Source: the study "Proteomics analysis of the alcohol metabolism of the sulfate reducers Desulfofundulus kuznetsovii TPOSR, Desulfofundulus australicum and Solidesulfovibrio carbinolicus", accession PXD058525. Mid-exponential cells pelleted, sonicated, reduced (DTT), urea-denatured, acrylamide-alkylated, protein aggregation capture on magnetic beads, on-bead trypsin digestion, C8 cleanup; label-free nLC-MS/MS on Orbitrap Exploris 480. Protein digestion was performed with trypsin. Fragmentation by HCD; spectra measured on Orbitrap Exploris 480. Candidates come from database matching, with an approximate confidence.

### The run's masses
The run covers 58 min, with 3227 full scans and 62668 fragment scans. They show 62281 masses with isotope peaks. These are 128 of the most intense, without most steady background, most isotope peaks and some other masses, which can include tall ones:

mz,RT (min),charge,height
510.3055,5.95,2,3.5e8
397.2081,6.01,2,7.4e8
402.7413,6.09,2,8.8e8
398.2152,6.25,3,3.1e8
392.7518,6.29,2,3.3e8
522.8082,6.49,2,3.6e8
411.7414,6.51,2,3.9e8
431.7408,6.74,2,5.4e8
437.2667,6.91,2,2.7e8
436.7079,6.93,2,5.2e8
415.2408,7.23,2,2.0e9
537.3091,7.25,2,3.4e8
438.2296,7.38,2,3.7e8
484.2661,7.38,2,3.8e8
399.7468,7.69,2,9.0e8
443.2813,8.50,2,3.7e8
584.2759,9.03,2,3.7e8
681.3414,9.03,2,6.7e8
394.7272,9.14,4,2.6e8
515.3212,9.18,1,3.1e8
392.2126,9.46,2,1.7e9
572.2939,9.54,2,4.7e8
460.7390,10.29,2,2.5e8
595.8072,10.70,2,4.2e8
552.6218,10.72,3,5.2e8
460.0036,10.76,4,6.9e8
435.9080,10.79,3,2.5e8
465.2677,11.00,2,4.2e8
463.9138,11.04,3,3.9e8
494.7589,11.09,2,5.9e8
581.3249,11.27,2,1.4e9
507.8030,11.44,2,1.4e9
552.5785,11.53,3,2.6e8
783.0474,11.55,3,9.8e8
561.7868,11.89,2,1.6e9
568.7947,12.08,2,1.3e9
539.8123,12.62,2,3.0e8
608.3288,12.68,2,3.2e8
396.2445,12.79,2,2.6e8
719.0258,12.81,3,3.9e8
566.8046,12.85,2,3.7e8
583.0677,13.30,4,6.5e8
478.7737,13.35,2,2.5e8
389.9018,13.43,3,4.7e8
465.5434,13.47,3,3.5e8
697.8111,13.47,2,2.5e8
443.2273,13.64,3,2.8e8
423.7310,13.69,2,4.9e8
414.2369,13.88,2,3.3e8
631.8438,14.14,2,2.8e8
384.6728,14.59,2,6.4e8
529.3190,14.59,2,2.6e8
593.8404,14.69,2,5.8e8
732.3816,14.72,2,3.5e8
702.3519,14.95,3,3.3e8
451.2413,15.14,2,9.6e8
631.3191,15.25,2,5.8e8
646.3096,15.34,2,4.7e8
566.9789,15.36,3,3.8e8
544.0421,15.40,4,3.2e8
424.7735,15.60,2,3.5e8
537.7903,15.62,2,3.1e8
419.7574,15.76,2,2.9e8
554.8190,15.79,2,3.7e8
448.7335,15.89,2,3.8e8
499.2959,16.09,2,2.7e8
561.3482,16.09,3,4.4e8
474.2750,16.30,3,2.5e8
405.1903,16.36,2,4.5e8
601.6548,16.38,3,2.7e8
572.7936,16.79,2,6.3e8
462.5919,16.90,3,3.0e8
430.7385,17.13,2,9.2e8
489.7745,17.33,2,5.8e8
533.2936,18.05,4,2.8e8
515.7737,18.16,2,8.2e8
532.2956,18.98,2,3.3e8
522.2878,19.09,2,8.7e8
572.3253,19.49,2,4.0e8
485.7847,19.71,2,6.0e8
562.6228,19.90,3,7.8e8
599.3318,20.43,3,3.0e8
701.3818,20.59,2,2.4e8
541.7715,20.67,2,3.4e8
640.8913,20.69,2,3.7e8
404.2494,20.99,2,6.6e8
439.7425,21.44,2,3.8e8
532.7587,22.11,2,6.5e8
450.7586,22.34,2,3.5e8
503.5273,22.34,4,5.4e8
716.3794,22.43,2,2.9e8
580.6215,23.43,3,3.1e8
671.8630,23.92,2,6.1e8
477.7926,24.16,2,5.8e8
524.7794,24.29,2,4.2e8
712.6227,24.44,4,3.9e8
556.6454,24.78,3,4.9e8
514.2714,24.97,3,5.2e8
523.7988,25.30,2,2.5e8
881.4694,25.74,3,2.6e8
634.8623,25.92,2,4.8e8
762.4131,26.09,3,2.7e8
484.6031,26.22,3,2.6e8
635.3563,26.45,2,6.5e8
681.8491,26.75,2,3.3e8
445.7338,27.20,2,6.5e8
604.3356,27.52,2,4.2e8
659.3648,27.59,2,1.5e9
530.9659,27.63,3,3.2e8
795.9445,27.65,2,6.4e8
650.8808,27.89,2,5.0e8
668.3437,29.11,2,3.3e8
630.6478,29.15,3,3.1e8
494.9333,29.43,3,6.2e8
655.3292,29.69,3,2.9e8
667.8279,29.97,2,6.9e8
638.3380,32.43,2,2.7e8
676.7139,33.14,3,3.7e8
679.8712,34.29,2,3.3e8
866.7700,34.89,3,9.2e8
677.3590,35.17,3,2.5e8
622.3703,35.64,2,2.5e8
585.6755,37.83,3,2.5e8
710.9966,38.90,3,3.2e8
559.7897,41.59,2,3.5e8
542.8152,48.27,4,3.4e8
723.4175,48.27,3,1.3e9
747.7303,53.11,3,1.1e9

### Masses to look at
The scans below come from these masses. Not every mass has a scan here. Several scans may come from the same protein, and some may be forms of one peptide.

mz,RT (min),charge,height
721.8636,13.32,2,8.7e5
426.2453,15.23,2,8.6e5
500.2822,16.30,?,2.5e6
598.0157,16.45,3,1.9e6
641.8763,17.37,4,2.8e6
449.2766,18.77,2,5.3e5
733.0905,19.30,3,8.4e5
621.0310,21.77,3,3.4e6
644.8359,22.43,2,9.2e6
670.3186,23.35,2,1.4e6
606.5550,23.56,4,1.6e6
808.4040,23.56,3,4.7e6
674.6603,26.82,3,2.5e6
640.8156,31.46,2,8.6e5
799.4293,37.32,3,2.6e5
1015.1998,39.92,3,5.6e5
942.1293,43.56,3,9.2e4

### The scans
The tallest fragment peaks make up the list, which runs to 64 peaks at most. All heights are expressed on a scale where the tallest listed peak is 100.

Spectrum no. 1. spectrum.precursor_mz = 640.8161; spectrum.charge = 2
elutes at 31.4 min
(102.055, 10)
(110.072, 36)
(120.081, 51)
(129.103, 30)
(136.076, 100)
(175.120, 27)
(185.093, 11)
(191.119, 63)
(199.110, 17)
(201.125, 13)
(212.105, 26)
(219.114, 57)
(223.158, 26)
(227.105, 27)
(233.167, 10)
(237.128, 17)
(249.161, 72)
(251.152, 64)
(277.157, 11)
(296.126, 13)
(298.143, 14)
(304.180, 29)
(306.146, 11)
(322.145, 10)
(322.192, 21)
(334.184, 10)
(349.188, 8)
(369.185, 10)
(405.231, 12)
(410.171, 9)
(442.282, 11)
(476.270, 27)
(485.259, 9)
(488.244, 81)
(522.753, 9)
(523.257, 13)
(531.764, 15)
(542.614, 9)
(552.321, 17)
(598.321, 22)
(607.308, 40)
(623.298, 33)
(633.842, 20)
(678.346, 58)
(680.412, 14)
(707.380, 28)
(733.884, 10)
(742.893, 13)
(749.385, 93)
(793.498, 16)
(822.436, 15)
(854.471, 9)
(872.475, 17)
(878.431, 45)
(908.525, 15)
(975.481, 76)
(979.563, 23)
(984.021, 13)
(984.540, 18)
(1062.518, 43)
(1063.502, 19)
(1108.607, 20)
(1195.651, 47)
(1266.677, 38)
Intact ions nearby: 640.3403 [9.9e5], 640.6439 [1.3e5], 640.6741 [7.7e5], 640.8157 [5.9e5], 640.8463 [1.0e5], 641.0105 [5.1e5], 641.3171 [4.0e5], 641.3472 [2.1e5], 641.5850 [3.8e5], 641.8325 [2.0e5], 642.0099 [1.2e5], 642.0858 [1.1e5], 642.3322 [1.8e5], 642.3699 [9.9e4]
Assignments: 175.12: y1 +R, 405.23: y3 +VM, 476.27: y4 +A, 607.31: y5 +M, 678.35: y6 +A, 749.39: y7 +A, 878.43: y8 +E, 975.48: y9 +P, 488.24: y9(2+), 1062.52: y10 +S, 531.76: y10(2+), 219.11: b2 +AF, 306.15: b3 +S, 522.75: y10-H2O(2+), 191.12: a2, 185.09: internal SP, 199.11: internal PE-CO, 227.11: internal PE, 298.14: internal PEA, 102.06: imm(E), 120.08: imm(F)
Plausible peptides:
  AFSPEAAMAVMR	99%
Protein: Cell division protein FtsX (C3Y92_00320, A0A4P6HFQ6, Solidesulfovibrio carbinolicus)

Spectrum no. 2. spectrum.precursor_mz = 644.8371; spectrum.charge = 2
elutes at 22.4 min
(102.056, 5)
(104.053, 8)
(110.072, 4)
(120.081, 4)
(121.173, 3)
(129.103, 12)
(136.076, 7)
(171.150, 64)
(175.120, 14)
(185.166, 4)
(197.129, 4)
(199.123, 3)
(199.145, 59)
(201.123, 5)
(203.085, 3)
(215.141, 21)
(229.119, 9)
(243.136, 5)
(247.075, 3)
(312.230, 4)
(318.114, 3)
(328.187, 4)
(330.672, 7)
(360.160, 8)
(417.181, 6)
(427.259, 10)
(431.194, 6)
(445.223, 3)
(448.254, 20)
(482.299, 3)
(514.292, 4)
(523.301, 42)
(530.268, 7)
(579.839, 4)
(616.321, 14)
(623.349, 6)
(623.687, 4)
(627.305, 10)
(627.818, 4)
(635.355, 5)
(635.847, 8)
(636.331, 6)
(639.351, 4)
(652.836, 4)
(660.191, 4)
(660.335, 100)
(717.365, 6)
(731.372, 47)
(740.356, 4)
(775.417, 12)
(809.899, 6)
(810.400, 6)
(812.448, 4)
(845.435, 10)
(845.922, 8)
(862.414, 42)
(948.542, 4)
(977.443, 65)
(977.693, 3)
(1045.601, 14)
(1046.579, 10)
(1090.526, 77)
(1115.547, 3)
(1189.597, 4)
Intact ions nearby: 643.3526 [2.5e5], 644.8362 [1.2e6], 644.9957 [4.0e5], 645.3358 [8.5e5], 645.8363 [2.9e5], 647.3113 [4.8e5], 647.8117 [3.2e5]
Assignments: 175.12: y1 +R, 448.25: y4 +ATT, 660.34: y6 +PD, 330.67: y6(2+), 731.37: y7 +A, 862.41: y8 +M, 977.44: y9 +D, 1090.53: y10 +L, 1189.60: y11 +V, 199.15: b2 +VV, 312.23: b3 +L, 427.26: b4 +D, 171.15: a2, 201.12: internal LD-CO, 203.09: internal MA, 229.12: internal LD, 247.08: internal DM, 318.11: internal DMA, 328.19: internal VLD, 360.16: internal LDM, 104.05: imm(M)
Plausible peptides:
  VVLDMAPDATTR	99%
Protein: Colicin transporter (C3Y92_00180, A0A4V0YQB7, Solidesulfovibrio carbinolicus)

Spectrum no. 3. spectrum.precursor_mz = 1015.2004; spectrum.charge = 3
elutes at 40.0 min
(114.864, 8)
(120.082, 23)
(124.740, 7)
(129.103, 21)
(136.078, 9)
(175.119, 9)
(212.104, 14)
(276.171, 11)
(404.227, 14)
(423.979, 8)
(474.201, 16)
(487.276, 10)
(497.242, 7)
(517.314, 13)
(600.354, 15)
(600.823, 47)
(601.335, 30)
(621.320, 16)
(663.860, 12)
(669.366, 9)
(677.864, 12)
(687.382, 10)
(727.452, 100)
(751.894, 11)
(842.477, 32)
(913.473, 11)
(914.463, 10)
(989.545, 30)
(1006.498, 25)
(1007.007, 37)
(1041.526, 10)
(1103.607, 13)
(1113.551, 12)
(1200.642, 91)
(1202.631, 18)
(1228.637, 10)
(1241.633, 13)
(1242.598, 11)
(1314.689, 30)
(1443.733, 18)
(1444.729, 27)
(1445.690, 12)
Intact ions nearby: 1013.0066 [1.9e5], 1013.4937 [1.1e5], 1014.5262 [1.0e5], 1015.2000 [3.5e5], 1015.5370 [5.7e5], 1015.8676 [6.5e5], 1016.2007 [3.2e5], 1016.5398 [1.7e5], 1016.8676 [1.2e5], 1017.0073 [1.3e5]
Assignments: 175.12: y1 +R, 276.17: y2 +T, 404.23: y3 +Q, 517.31: y4 +L, 727.45: y6 +PI, 842.48: y7 +D, 989.55: y8 +F, 1200.64: y10 +PN, 600.82: y10(2+), 1314.69: y11 +N, 1443.73: y12 +E, 600.35: b6, 687.38: b7 +S, 913.47: b9 +PE, 1041.53: b10 +Q, 1241.63: b12 +AE, 621.32: b12(2+), 677.86: b13(2+) +L, 669.37: b7-H2O, 212.10: internal NP, 474.20: internal PNFD, 120.08: imm(F), 1444.73: y12 isotope
Plausible peptides:
  LKAMGVSPEQAELFVENPNFDPILQTR	99%
Protein: Uncharacterized protein (C3Y92_02085, A0A4P6HH62, Solidesulfovibrio carbinolicus)

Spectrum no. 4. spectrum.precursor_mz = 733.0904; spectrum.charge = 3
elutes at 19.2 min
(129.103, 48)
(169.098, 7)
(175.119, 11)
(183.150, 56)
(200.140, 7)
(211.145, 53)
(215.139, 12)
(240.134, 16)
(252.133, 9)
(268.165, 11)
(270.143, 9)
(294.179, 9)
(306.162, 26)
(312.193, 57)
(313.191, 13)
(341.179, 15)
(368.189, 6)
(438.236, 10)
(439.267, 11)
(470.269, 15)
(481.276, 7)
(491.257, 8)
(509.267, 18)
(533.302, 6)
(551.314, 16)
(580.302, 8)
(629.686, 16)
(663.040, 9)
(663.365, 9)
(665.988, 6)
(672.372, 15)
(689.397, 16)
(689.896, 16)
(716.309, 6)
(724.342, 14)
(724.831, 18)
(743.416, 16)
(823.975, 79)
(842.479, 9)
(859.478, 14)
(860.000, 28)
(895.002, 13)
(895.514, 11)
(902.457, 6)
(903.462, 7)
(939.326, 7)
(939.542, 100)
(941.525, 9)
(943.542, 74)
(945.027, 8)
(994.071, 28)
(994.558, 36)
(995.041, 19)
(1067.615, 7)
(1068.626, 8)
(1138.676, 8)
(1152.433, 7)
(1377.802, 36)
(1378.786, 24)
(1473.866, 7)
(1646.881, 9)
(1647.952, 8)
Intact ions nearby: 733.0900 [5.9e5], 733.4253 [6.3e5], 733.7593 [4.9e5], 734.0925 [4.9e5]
Assignments: 175.12: y1 +R, 672.37: y7, 743.42: y8 +A, 842.48: y9 +V, 939.54: y10 +P, 470.27: y10(2+), 1067.62: y11 +K, 1138.68: y12 +A, 1377.80: y15 +PAA, 689.40: y15(2+), 823.98: y18(2+) +PTA, 859.48: y19(2+) +A, 895.00: y20(2+) +A, 943.54: y21(2+) +P, 994.07: y22(2+) +T, 663.04: y22(3+), 211.15: b2 +PI, 312.19: b3 +T, 551.31: b6 +PAA, 294.18: b3-H2O, 533.30: b6-H2O, 183.15: a2, 169.10: internal PA, 200.14: internal AK, 215.14: internal IT, 240.13: internal PAA, 252.13: internal TPA-H2O, 268.17: internal PVA, 270.14: internal TPA, 438.24: internal PAAPT, 439.27: internal PAAAK, 689.90: y15(2+) isotope, 1068.63: y11 isotope
Plausible peptides:
  PITPAAPTAPAAAKPVAGGGNVIR	99%
Protein: Colicin transporter (C3Y92_00180, A0A4V0YQB7, Solidesulfovibrio carbinolicus)

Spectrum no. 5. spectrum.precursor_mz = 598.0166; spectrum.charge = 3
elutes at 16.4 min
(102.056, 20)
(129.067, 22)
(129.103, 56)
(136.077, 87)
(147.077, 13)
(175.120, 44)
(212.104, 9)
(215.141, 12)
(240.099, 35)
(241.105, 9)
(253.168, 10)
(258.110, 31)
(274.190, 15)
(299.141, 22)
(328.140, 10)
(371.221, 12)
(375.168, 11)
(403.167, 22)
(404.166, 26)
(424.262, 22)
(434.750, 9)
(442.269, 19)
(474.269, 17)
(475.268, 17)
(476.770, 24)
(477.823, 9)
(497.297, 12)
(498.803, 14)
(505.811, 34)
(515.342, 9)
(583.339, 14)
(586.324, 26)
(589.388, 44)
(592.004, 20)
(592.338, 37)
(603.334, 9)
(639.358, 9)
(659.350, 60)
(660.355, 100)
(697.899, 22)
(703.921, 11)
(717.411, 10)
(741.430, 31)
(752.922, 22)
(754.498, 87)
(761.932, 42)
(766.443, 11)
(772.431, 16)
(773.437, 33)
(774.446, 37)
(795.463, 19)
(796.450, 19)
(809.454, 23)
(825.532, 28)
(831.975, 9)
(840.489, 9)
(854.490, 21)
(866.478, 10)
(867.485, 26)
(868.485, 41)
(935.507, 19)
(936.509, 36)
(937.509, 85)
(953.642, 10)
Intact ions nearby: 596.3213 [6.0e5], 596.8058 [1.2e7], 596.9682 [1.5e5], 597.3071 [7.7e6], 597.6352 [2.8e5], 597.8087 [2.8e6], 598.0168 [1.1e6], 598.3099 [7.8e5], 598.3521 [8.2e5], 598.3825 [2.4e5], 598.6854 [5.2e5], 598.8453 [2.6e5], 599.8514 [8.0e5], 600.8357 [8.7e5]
Assignments: 175.12: y1 +R, 515.34: y5, 741.43: y7 +PE, 371.22: y7(2+), 840.49: y8 +V, 498.80: y9(2+) +R, 697.90: y13(2+), 761.93: y15(2+) +GA, 796.45: b8, 476.77: b9(2+) +R, 639.36: b12(2+) +VPE, 717.41: b14(2+) +GV, 752.92: b15(2+) +A, 809.45: b16(2+) +L, 253.17: b2-NH3, 935.51: b9-NH3, 659.35: b13-NH3(2+), 592.00: p-H2O(3+), 592.34: p-NH3(3+), 102.06: imm(E)
Plausible peptides:
  LRGAPTAERVPEGVALR	99%
Protein: Colicin transporter (C3Y92_00180, A0A4V0YQB7, Solidesulfovibrio carbinolicus)

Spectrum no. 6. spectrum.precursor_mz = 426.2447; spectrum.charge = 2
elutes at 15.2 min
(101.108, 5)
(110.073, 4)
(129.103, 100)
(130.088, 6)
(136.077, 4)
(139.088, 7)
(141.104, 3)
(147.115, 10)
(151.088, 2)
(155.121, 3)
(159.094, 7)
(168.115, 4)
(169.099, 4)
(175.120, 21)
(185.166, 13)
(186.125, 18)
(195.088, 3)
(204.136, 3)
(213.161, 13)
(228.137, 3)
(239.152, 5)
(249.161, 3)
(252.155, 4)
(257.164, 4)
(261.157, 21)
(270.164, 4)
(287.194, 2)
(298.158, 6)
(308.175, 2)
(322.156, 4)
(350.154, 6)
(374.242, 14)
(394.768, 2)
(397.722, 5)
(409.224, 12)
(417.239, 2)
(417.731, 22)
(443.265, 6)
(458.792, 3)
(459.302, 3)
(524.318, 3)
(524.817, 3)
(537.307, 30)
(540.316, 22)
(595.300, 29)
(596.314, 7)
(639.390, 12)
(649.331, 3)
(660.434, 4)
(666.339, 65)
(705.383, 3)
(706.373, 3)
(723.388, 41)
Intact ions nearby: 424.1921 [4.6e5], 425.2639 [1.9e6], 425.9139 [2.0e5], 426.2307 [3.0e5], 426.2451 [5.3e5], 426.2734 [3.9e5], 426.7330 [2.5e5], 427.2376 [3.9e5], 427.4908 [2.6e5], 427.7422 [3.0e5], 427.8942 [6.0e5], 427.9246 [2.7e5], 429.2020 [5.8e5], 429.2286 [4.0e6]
Assignments: 147.12: y1 +K, 204.14: y2 +G, 261.16: y3 +G, 374.24: y4 +I, 537.31: y5 +Y, 723.39: y6 +W, 705.38: b6, 129.10: y1-H2O, 130.09: y1-NH3, 186.13: y2-H2O, 298.16: b2-NH3, 101.11: a1, 417.24: p-H2O(2+), 417.73: p-NH3(2+), 228.14: internal IGG, 136.08: imm(Y), 159.09: imm(W)
Plausible peptides:
  KWYIGGK	99%
Protein: Helix-turn-helix domain-containing protein (C3Y92_20575, A0A4P6HSJ2, Solidesulfovibrio carbinolicus)

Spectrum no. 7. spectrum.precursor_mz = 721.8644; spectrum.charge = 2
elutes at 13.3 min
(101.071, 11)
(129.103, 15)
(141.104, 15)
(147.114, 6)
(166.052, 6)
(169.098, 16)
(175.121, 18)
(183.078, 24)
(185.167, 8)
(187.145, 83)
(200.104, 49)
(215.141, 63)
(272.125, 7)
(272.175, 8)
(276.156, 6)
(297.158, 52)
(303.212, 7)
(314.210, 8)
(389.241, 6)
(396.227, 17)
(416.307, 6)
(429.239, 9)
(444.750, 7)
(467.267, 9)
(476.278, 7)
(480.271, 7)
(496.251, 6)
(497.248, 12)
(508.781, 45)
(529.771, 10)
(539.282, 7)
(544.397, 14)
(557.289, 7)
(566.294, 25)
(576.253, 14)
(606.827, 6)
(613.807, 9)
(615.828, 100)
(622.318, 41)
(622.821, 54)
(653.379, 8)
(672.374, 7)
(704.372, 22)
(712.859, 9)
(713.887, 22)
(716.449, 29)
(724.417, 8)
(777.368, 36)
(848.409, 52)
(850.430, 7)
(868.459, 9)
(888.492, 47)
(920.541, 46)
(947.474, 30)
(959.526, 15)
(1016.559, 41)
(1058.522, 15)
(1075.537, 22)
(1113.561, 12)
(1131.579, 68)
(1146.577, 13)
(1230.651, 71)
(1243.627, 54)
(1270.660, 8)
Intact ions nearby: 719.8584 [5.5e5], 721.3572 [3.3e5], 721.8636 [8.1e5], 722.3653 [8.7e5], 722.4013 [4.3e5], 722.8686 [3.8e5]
Assignments: 147.11: y1 +K, 276.16: y2 +E, 389.24: y3 +L, 476.28: y4 +S, 777.37: y7 +GDE, 848.41: y8 +A, 947.47: y9 +V, 1075.54: y10 +Q, 1146.58: y11 +A, 1243.63: y12 +P, 622.32: y12(2+), 200.10: b2 +AQ, 297.16: b3 +P, 496.25: b5 +AQ, 129.10: y1-H2O, 1058.52: y10-NH3, 613.81: y12-NH3(2+), 183.08: b2-NH3, 712.86: p-H2O(2+), 396.23: internal PAQV, 467.27: internal PAQVA, 101.07: imm(Q), 622.82: y12(2+) isotope
Plausible peptides:
  AQPAQVAGDESLEK	99%
Protein: Colicin transporter (C3Y92_00180, A0A4V0YQB7, Solidesulfovibrio carbinolicus)

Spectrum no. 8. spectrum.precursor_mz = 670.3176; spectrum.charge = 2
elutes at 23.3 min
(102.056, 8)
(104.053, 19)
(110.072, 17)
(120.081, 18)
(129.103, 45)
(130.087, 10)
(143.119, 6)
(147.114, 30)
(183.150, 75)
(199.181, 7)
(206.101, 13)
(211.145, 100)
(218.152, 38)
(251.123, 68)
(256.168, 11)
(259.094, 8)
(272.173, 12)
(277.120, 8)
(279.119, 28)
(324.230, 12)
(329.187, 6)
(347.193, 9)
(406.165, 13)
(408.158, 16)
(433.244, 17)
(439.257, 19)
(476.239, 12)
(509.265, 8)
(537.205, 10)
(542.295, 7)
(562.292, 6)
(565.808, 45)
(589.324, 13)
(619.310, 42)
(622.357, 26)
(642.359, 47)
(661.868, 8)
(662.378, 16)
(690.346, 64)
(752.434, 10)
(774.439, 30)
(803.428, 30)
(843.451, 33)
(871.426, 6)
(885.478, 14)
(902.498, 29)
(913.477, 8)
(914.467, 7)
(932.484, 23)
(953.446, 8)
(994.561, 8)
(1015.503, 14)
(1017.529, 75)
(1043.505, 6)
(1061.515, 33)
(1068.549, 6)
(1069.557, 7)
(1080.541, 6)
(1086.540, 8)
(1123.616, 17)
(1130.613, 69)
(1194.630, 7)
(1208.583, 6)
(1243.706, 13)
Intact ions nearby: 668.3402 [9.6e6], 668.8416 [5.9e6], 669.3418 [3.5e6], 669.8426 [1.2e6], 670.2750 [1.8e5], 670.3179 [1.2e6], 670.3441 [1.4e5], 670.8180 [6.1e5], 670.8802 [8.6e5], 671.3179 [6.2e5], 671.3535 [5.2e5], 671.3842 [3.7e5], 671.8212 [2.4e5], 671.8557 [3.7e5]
Assignments: 147.11: y1 +K, 218.15: y2 +A, 433.24: y5 +TGG, 562.29: y6 +E, 619.31: y7 +G, 690.35: y8 +A, 803.43: y9 +L, 932.48: y10 +E, 1061.52: y11 +E, 1208.58: y12 +F, 279.12: b2 +MF, 408.16: b3 +E, 537.21: b4 +E, 129.10: y1-H2O, 130.09: y1-NH3, 914.47: y10-H2O, 1043.51: y11-H2O, 251.12: a2, 406.17: internal FEE, 102.06: imm(E), 104.05: imm(M), 120.08: imm(F)
Plausible peptides:
  MFEELAGETGGAK	99%
Protein: Colicin transporter (C3Y92_00180, A0A4V0YQB7, Solidesulfovibrio carbinolicus)

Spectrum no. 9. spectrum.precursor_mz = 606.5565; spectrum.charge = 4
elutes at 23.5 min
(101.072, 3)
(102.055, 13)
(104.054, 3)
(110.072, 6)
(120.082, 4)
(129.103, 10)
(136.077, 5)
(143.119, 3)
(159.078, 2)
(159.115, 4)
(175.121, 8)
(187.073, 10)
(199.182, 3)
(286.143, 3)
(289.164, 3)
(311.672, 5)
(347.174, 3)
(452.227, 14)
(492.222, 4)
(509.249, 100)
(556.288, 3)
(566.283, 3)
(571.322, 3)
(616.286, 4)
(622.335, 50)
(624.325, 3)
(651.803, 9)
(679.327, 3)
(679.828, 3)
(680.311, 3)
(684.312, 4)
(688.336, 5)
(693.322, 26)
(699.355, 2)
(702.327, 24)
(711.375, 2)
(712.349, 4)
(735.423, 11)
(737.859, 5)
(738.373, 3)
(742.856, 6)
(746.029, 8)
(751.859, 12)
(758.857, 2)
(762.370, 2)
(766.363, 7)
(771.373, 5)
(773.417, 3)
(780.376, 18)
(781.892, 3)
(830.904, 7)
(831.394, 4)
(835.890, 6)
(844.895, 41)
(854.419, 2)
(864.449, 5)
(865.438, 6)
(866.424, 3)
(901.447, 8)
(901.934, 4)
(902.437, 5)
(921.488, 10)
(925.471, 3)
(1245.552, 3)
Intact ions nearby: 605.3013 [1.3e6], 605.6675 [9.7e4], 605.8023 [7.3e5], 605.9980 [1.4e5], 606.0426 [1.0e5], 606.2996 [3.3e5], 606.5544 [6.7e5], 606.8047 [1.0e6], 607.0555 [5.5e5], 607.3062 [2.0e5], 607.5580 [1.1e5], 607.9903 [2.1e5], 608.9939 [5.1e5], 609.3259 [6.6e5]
Assignments: 175.12: y1 +R, 289.16: y2 +N, 452.23: y3 +Y, 509.25: y4 +G, 622.34: y5 +L, 311.67: y5(2+), 735.42: y6 +L, 864.45: y7 +E, 921.49: y8 +G, 651.80: b13(2+), 702.33: b14(2+) +T, 751.86: b15(2+) +V, 780.38: b16(2+) +G, 844.90: b17(2+) +E, 901.45: b18(2+) +L, 712.35: b21(3+) +LGY, 492.22: y4-NH3, 901.93: y17-NH3(2+), 693.32: b14-H2O(2+), 742.86: b15-H2O(2+), 771.37: b16-H2O(2+), 835.89: b17-H2O(2+), 159.08: internal TG, 187.07: internal GE, 286.14: internal VGE, 102.06: imm(E), 136.08: imm(Y), 902.44: y17-NH3(2+) isotope
Plausible peptides:
  ATTKSDRPTGDDGTVGELLGYNR	99%
Protein: Uncharacterized protein (C3Y92_02085, A0A4P6HH62, Solidesulfovibrio carbinolicus)

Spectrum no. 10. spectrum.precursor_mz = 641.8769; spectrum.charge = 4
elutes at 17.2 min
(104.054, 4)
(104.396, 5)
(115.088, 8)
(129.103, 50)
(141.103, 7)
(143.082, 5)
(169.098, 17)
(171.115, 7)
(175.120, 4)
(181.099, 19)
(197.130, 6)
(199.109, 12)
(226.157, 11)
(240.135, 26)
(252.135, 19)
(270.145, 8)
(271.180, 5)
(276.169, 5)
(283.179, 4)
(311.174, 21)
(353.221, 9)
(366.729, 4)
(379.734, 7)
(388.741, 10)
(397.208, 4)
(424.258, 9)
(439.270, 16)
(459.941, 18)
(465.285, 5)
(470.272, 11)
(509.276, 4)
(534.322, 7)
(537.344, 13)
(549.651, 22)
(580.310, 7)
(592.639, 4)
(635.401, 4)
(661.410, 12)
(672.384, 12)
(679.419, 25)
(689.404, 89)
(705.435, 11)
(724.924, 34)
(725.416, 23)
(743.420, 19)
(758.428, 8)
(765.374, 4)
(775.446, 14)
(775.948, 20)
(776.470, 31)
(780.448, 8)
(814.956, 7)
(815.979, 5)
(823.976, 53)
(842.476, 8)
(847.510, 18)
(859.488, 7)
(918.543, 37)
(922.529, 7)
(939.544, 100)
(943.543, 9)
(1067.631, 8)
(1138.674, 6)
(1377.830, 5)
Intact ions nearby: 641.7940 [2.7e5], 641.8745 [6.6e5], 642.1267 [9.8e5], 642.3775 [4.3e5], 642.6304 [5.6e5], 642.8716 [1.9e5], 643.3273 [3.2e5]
Compared with scan 4, this peptide measures about 367.23 Da heavier. Shared peaks include that scan's y10, y10(2+), y11, y12, y15(2+), y18(2+), y19(2+) and y21(2+). Moved by the same mass: scan 4's b3 to 679.42 (b7 here), b6 to 918.54 (b10 here).
Assignments: 175.12: y1 +R, 672.38: y7, 743.42: y8 +A, 939.54: y10 +PV, 470.27: y10(2+), 1067.63: y11 +K, 534.32: y11(2+), 1138.67: y12 +A, 689.40: y15(2+) +PAA, 459.94: y15(3+), 724.92: y16(2+) +A, 775.45: y17(2+) +T, 823.98: y18(2+) +P, 549.65: y18(3+), 859.49: y19(2+) +A, 943.54: y21(2+) +PA, 143.08: b2 +AA, 240.14: b3 +P, 465.29: b5 +KP, 679.42: b7 +IT, 776.47: b8 +P, 388.74: b8(2+), 847.51: b9 +A, 424.26: b9(2+), 918.54: b10 +A, 271.18: y2-NH3, 661.41: b7-H2O, 379.73: b8-H2O(2+), 115.09: a2, 141.10: internal AP-CO, 169.10: internal AP, 171.12: internal VA, 181.10: internal TP-H2O, 197.13: internal PV, 199.11: internal TP, 226.16: internal PK, 252.14: internal TPA-H2O, 270.15: internal TPA, 311.17: internal APAA, 439.27: internal PAAAK, 509.28: internal PAAPTA, 537.34: internal PKPIT, 775.95: y17(2+) isotope
Plausible peptides:
  AAPKPITPAAPTAPAAAKPVAGGGNVIR	99%
Protein: Colicin transporter (C3Y92_00180, A0A4V0YQB7, Solidesulfovibrio carbinolicus)

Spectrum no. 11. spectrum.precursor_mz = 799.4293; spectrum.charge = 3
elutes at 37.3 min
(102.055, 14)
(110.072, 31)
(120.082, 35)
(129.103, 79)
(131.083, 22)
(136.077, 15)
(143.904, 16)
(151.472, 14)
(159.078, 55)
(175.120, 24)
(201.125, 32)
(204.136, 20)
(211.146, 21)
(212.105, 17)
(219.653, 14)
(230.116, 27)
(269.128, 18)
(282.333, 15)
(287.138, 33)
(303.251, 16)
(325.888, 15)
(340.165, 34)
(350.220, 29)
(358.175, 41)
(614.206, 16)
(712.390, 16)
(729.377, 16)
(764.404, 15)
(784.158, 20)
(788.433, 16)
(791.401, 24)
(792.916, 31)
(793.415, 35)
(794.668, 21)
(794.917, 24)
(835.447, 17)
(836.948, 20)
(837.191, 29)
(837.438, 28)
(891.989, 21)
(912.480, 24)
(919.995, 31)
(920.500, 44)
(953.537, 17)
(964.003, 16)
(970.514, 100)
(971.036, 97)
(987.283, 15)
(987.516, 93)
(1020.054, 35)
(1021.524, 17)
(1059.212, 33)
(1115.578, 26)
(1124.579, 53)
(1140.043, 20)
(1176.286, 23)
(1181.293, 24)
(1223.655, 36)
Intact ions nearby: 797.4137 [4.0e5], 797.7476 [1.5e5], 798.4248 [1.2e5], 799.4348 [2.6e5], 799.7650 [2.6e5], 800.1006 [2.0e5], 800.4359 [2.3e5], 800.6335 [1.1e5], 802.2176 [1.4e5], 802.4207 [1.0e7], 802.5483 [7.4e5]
Assignments: 204.14: y2 +GK, 987.52: y10, 1124.58: y11 +H, 1223.66: y12 +V, 920.00: y18(2+), 970.51: y19(2+) +T, 1020.05: y20(2+) +V, 159.08: b2 +SA, 230.12: b3 +A, 287.14: b4 +G, 358.18: b5 +A, 129.10: y1-H2O, 212.11: b3-H2O, 269.13: b4-H2O, 340.17: b5-H2O, 131.08: a2, 201.13: internal VT, 350.22: internal IVH, 110.07: imm(H), 120.08: imm(F), 920.50: y18(2+) isotope
Plausible peptides:
  SAAGAVTGAFNLIVHPADSLSNVGK	90%
Protein: Uncharacterized protein (C3Y92_02085, A0A4P6HH62, Solidesulfovibrio carbinolicus)

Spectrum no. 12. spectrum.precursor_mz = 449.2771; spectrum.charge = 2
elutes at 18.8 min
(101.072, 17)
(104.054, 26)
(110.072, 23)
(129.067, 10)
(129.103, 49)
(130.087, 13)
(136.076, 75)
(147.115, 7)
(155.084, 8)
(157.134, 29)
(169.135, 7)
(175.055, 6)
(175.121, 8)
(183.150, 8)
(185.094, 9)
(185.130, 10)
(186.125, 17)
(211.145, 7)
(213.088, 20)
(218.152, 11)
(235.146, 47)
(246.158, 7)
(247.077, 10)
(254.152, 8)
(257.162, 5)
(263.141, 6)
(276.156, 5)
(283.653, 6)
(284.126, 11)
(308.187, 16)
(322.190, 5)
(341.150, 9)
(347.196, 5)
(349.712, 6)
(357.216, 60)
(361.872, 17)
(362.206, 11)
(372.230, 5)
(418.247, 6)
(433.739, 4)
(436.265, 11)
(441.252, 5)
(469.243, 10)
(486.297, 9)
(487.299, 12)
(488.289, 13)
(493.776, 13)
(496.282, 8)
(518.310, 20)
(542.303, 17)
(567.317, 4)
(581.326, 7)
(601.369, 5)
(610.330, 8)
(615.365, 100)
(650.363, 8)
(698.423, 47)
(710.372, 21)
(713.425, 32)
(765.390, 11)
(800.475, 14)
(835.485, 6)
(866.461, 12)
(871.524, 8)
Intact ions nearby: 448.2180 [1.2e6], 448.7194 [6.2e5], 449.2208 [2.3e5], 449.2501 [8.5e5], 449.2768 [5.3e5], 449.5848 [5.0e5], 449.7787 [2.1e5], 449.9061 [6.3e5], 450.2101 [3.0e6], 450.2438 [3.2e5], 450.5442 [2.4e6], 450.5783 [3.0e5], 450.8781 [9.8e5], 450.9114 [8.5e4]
Assignments: 147.12: y1 +K, 218.15: y2 +A, 347.20: y3 +E, 713.43: y7, 357.22: y7(2+), 185.13: b2 +AL, 129.10: y1-H2O, 130.09: y1-NH3, 157.13: a2
Plausible peptides:
  ALPGVIEAK	60%
Protein: Cell division protein FtsX (C3Y92_00320, A0A4P6HFQ6, Solidesulfovibrio carbinolicus), if the peptide is right

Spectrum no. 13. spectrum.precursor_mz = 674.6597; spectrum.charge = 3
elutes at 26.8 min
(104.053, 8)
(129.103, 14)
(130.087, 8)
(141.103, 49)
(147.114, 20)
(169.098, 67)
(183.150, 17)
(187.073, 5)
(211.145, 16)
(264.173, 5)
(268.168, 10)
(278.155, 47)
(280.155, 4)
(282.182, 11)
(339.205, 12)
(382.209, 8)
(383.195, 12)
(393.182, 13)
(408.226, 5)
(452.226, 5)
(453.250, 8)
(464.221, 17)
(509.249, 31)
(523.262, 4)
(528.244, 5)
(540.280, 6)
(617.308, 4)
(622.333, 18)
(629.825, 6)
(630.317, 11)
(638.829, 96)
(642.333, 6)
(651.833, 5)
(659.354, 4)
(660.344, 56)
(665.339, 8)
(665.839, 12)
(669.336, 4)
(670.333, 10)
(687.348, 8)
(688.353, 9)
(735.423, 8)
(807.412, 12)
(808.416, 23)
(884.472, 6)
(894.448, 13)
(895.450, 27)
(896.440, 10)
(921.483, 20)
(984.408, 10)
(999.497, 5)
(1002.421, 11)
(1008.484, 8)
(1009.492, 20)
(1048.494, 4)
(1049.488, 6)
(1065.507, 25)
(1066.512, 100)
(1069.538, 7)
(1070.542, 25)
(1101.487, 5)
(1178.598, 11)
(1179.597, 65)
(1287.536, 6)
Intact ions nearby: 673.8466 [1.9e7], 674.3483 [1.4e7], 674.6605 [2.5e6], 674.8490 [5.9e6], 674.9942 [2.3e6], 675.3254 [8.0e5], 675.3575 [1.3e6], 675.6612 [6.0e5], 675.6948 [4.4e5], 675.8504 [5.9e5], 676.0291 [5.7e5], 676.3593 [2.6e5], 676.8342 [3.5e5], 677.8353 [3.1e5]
Relative to scan 9, the neutral mass is about 401.24 Da lighter. Shared peaks include that scan's y3, y4, y5, y6 and y8.
Assignments: 452.23: y3 +YNR, 509.25: y4 +G, 622.33: y5 +L, 735.42: y6 +L, 921.48: y8 +GE, 1002.42: b10, 1101.49: b11 +V, 1287.54: b13 +GE, 984.41: b10-H2O
Plausible peptides:
  SDRPTGDDGTVGELLGYNR	90%
Protein: Uncharacterized protein (C3Y92_02085, A0A4P6HH62, Solidesulfovibrio carbinolicus)
Probably co-isolated: APLGNSFPVADMK (2+), giving 147.11: y1, 169.10: b2, 278.16: y2, 282.18: b3, 339.21: b4, 393.18: y3, 453.25: b5, 464.22: y4, 540.28: b6, 660.34: y6, 687.35: b7, 807.41: y7, 894.45: y8, 1008.48: y9, 1065.51: y10, 1069.54: b11, 1178.60: y11

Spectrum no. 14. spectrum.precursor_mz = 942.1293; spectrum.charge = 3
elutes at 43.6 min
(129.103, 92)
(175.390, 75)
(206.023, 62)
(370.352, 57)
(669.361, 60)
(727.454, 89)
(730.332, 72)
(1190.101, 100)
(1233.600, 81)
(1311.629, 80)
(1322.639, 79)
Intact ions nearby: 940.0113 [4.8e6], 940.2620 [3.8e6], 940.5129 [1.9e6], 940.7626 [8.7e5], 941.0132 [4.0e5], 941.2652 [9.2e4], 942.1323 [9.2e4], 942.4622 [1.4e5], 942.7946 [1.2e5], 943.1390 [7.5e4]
Assignments: 727.45: y6, 1190.10: y20(2+), 1233.60: y21(2+) +S, 1311.63: y23(2+) +GV
Plausible peptides:
  AMGVSPEQAELFVENPNFDPILQTR and a sodium ion in place of a proton (+21.982 Da), position not fixed by the fragments	35%
Protein: Uncharacterized protein (C3Y92_02085, A0A4P6HH62, Solidesulfovibrio carbinolicus), if the peptide is right

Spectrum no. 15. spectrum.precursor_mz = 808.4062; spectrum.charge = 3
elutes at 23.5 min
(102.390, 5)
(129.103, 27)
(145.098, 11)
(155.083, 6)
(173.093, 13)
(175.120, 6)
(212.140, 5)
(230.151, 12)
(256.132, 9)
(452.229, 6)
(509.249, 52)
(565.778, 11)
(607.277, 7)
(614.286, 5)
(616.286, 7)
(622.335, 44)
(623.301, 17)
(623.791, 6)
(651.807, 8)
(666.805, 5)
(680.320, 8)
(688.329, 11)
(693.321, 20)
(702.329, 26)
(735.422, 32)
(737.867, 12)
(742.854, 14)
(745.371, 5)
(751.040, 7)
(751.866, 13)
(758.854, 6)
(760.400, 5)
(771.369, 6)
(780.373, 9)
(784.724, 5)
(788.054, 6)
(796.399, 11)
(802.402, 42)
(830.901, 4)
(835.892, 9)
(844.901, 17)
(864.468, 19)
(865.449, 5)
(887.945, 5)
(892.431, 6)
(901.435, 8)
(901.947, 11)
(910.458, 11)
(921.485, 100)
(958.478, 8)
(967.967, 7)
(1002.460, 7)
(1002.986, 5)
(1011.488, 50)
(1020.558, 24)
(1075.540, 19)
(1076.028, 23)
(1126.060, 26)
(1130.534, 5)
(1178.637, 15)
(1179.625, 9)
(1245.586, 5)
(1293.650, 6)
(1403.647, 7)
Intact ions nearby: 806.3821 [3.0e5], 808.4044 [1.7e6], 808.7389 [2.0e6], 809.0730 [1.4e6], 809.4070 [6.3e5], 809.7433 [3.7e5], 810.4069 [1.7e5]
Same neutral mass as scan 9, in a different charge state and at about the same time. Recurring here: that scan's b18(2+), y1, y3, y4, y5, y6, y7 and y8.
Assignments: 175.12: y1 +R, 452.23: y3 +YN, 509.25: y4 +G, 622.34: y5 +L, 735.42: y6 +L, 864.47: y7 +E, 921.49: y8 +G, 1020.56: y9 +V, 1178.64: y11 +GT, 1293.65: y12 +D, 910.46: y17(2+), 967.97: y18(2+) +D, 1011.49: y19(2+) +S, 1075.54: y20(2+) +K, 1126.06: y21(2+) +T, 751.04: y21(3+), 784.72: y22(3+) +T, 173.09: b2 +AT, 760.40: b7, 1130.53: b11, 565.78: b11(2+), 1245.59: b12 +D, 623.30: b12(2+), 651.81: b13(2+) +G, 1403.65: b14 +T, 702.33: b14(2+), 751.87: b15(2+) +V, 780.37: b16(2+) +G, 844.90: b17(2+) +E, 901.44: b18(2+) +L, 901.95: y17-NH3(2+), 1002.99: y19-NH3(2+), 155.08: b2-H2O, 256.13: b3-H2O, 614.29: b12-H2O(2+), 693.32: b14-H2O(2+), 742.85: b15-H2O(2+), 771.37: b16-H2O(2+), 835.89: b17-H2O(2+), 892.43: b18-H2O(2+), 145.10: a2, 802.40: p-H2O(3+), 212.14: internal TK-H2O, 230.15: internal TK
Plausible peptides:
  ATTKSDRPTGDDGTVGELLGYNR	99%
Protein: Uncharacterized protein (C3Y92_02085, A0A4P6HH62, Solidesulfovibrio carbinolicus)

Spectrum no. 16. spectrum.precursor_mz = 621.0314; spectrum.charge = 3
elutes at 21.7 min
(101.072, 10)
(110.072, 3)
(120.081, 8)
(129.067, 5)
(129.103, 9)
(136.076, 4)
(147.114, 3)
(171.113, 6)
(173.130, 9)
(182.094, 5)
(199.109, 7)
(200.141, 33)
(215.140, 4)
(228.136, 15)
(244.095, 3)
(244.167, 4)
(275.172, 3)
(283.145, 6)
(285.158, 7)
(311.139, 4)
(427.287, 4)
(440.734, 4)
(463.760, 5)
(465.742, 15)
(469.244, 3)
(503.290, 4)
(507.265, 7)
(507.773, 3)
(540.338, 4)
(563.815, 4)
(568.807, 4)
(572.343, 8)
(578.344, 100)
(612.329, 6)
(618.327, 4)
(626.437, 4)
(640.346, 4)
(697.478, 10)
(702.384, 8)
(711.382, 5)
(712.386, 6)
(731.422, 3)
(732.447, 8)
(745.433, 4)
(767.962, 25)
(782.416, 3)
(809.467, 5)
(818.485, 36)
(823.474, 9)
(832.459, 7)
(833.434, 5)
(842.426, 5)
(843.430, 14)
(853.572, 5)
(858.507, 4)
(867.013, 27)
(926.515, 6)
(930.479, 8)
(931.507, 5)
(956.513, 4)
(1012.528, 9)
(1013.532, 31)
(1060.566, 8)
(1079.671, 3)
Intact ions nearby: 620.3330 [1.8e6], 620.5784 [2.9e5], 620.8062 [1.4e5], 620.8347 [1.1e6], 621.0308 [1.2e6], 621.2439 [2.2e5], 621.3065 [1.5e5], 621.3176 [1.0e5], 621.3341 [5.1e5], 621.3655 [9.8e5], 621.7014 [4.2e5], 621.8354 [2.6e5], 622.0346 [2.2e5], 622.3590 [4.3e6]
Assignments: 147.11: y1 +K, 244.17: y2 +P, 626.44: y5 +LRI, 697.48: y6 +A, 853.57: y8 +GV, 427.29: y8(2+), 1079.67: y10 +PE, 540.34: y10(2+), 732.45: y13(2+) +ERV, 767.96: y14(2+) +A, 818.49: y15(2+) +T, 867.01: y16(2+) +P, 578.34: y16(3+), 129.07: b2 +GA, 782.42: b8, 618.33: b13(2+), 809.47: b16(2+) +LRI, 129.10: y1-H2O, 858.51: y16-NH3(2+), 101.07: a2
Plausible peptides:
  GAPTAERVPEGVALRIPK	99%
Protein: Colicin transporter (C3Y92_00180, A0A4V0YQB7, Solidesulfovibrio carbinolicus)
Probably co-isolated: NIGIMAHIDAGK (2+), giving 228.14: b2, 275.17: y3, 285.16: b3, 503.29: y5, 640.35: y6, 711.38: y7, 842.43: y8, 1012.53: y10

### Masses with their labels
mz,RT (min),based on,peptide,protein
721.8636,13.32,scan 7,AQPAQVAGDESLEK,Colicin transporter (A0A4V0YQB7)
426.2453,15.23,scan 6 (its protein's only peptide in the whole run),KWYIGGK,Helix-turn-helix domain-containing protein (A0A4P6HSJ2) (rests on one peptide)
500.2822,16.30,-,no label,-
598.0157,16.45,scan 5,LRGAPTAERVPEGVALR,Colicin transporter (A0A4V0YQB7)
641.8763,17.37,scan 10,AAPKPITPAAPTAPAAAKPVAGGGNVIR,Colicin transporter (A0A4V0YQB7)
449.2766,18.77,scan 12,ALPGVIEAK (uncertain),"Cell division protein FtsX (A0A4P6HFQ6), if the peptide is right"
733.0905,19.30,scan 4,PITPAAPTAPAAAKPVAGGGNVIR,Colicin transporter (A0A4V0YQB7)
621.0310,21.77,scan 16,GAPTAERVPEGVALRIPK,Colicin transporter (A0A4V0YQB7)
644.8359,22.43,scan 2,VVLDMAPDATTR,Colicin transporter (A0A4V0YQB7)
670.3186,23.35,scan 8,MFEELAGETGGAK,Colicin transporter (A0A4V0YQB7)
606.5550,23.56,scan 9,ATTKSDRPTGDDGTVGELLGYNR,Uncharacterized protein (A0A4P6HH62)
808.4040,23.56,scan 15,ATTKSDRPTGDDGTVGELLGYNR,Uncharacterized protein (A0A4P6HH62)
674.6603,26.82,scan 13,SDRPTGDDGTVGELLGYNR,Uncharacterized protein (A0A4P6HH62)
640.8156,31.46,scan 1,AFSPEAAMAVMR,Cell division protein FtsX (A0A4P6HFQ6)
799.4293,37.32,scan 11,SAAGAVTGAFNLIVHPADSLSNVGK,Uncharacterized protein (A0A4P6HH62)
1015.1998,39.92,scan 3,LKAMGVSPEQAELFVENPNFDPILQTR,Uncharacterized protein (A0A4P6HH62)
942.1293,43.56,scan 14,AMGVSPEQAELFVENPNFDPILQTR with a sodium ion in place of a proton (+21.982 Da); the site is not settled (only a guess),"Uncharacterized protein (A0A4P6HH62), if the peptide is right"

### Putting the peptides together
- Scans 2, 4, 5, 7, 8, 10 and 16: 7 peptides of Colicin transporter (C3Y92_00180, A0A4V0YQB7, Solidesulfovibrio carbinolicus). These scans cover residues 112-138, 238-265 and 336-367 of its 367 residues.
- Scans 3, 9, 11, 13 and 15: 4 peptides of Uncharacterized protein (C3Y92_02085, A0A4P6HH62, Solidesulfovibrio carbinolicus). These scans cover residues 135-159, 164-186 and 265-291 of its 428 residues. Scan 14 may belong here too.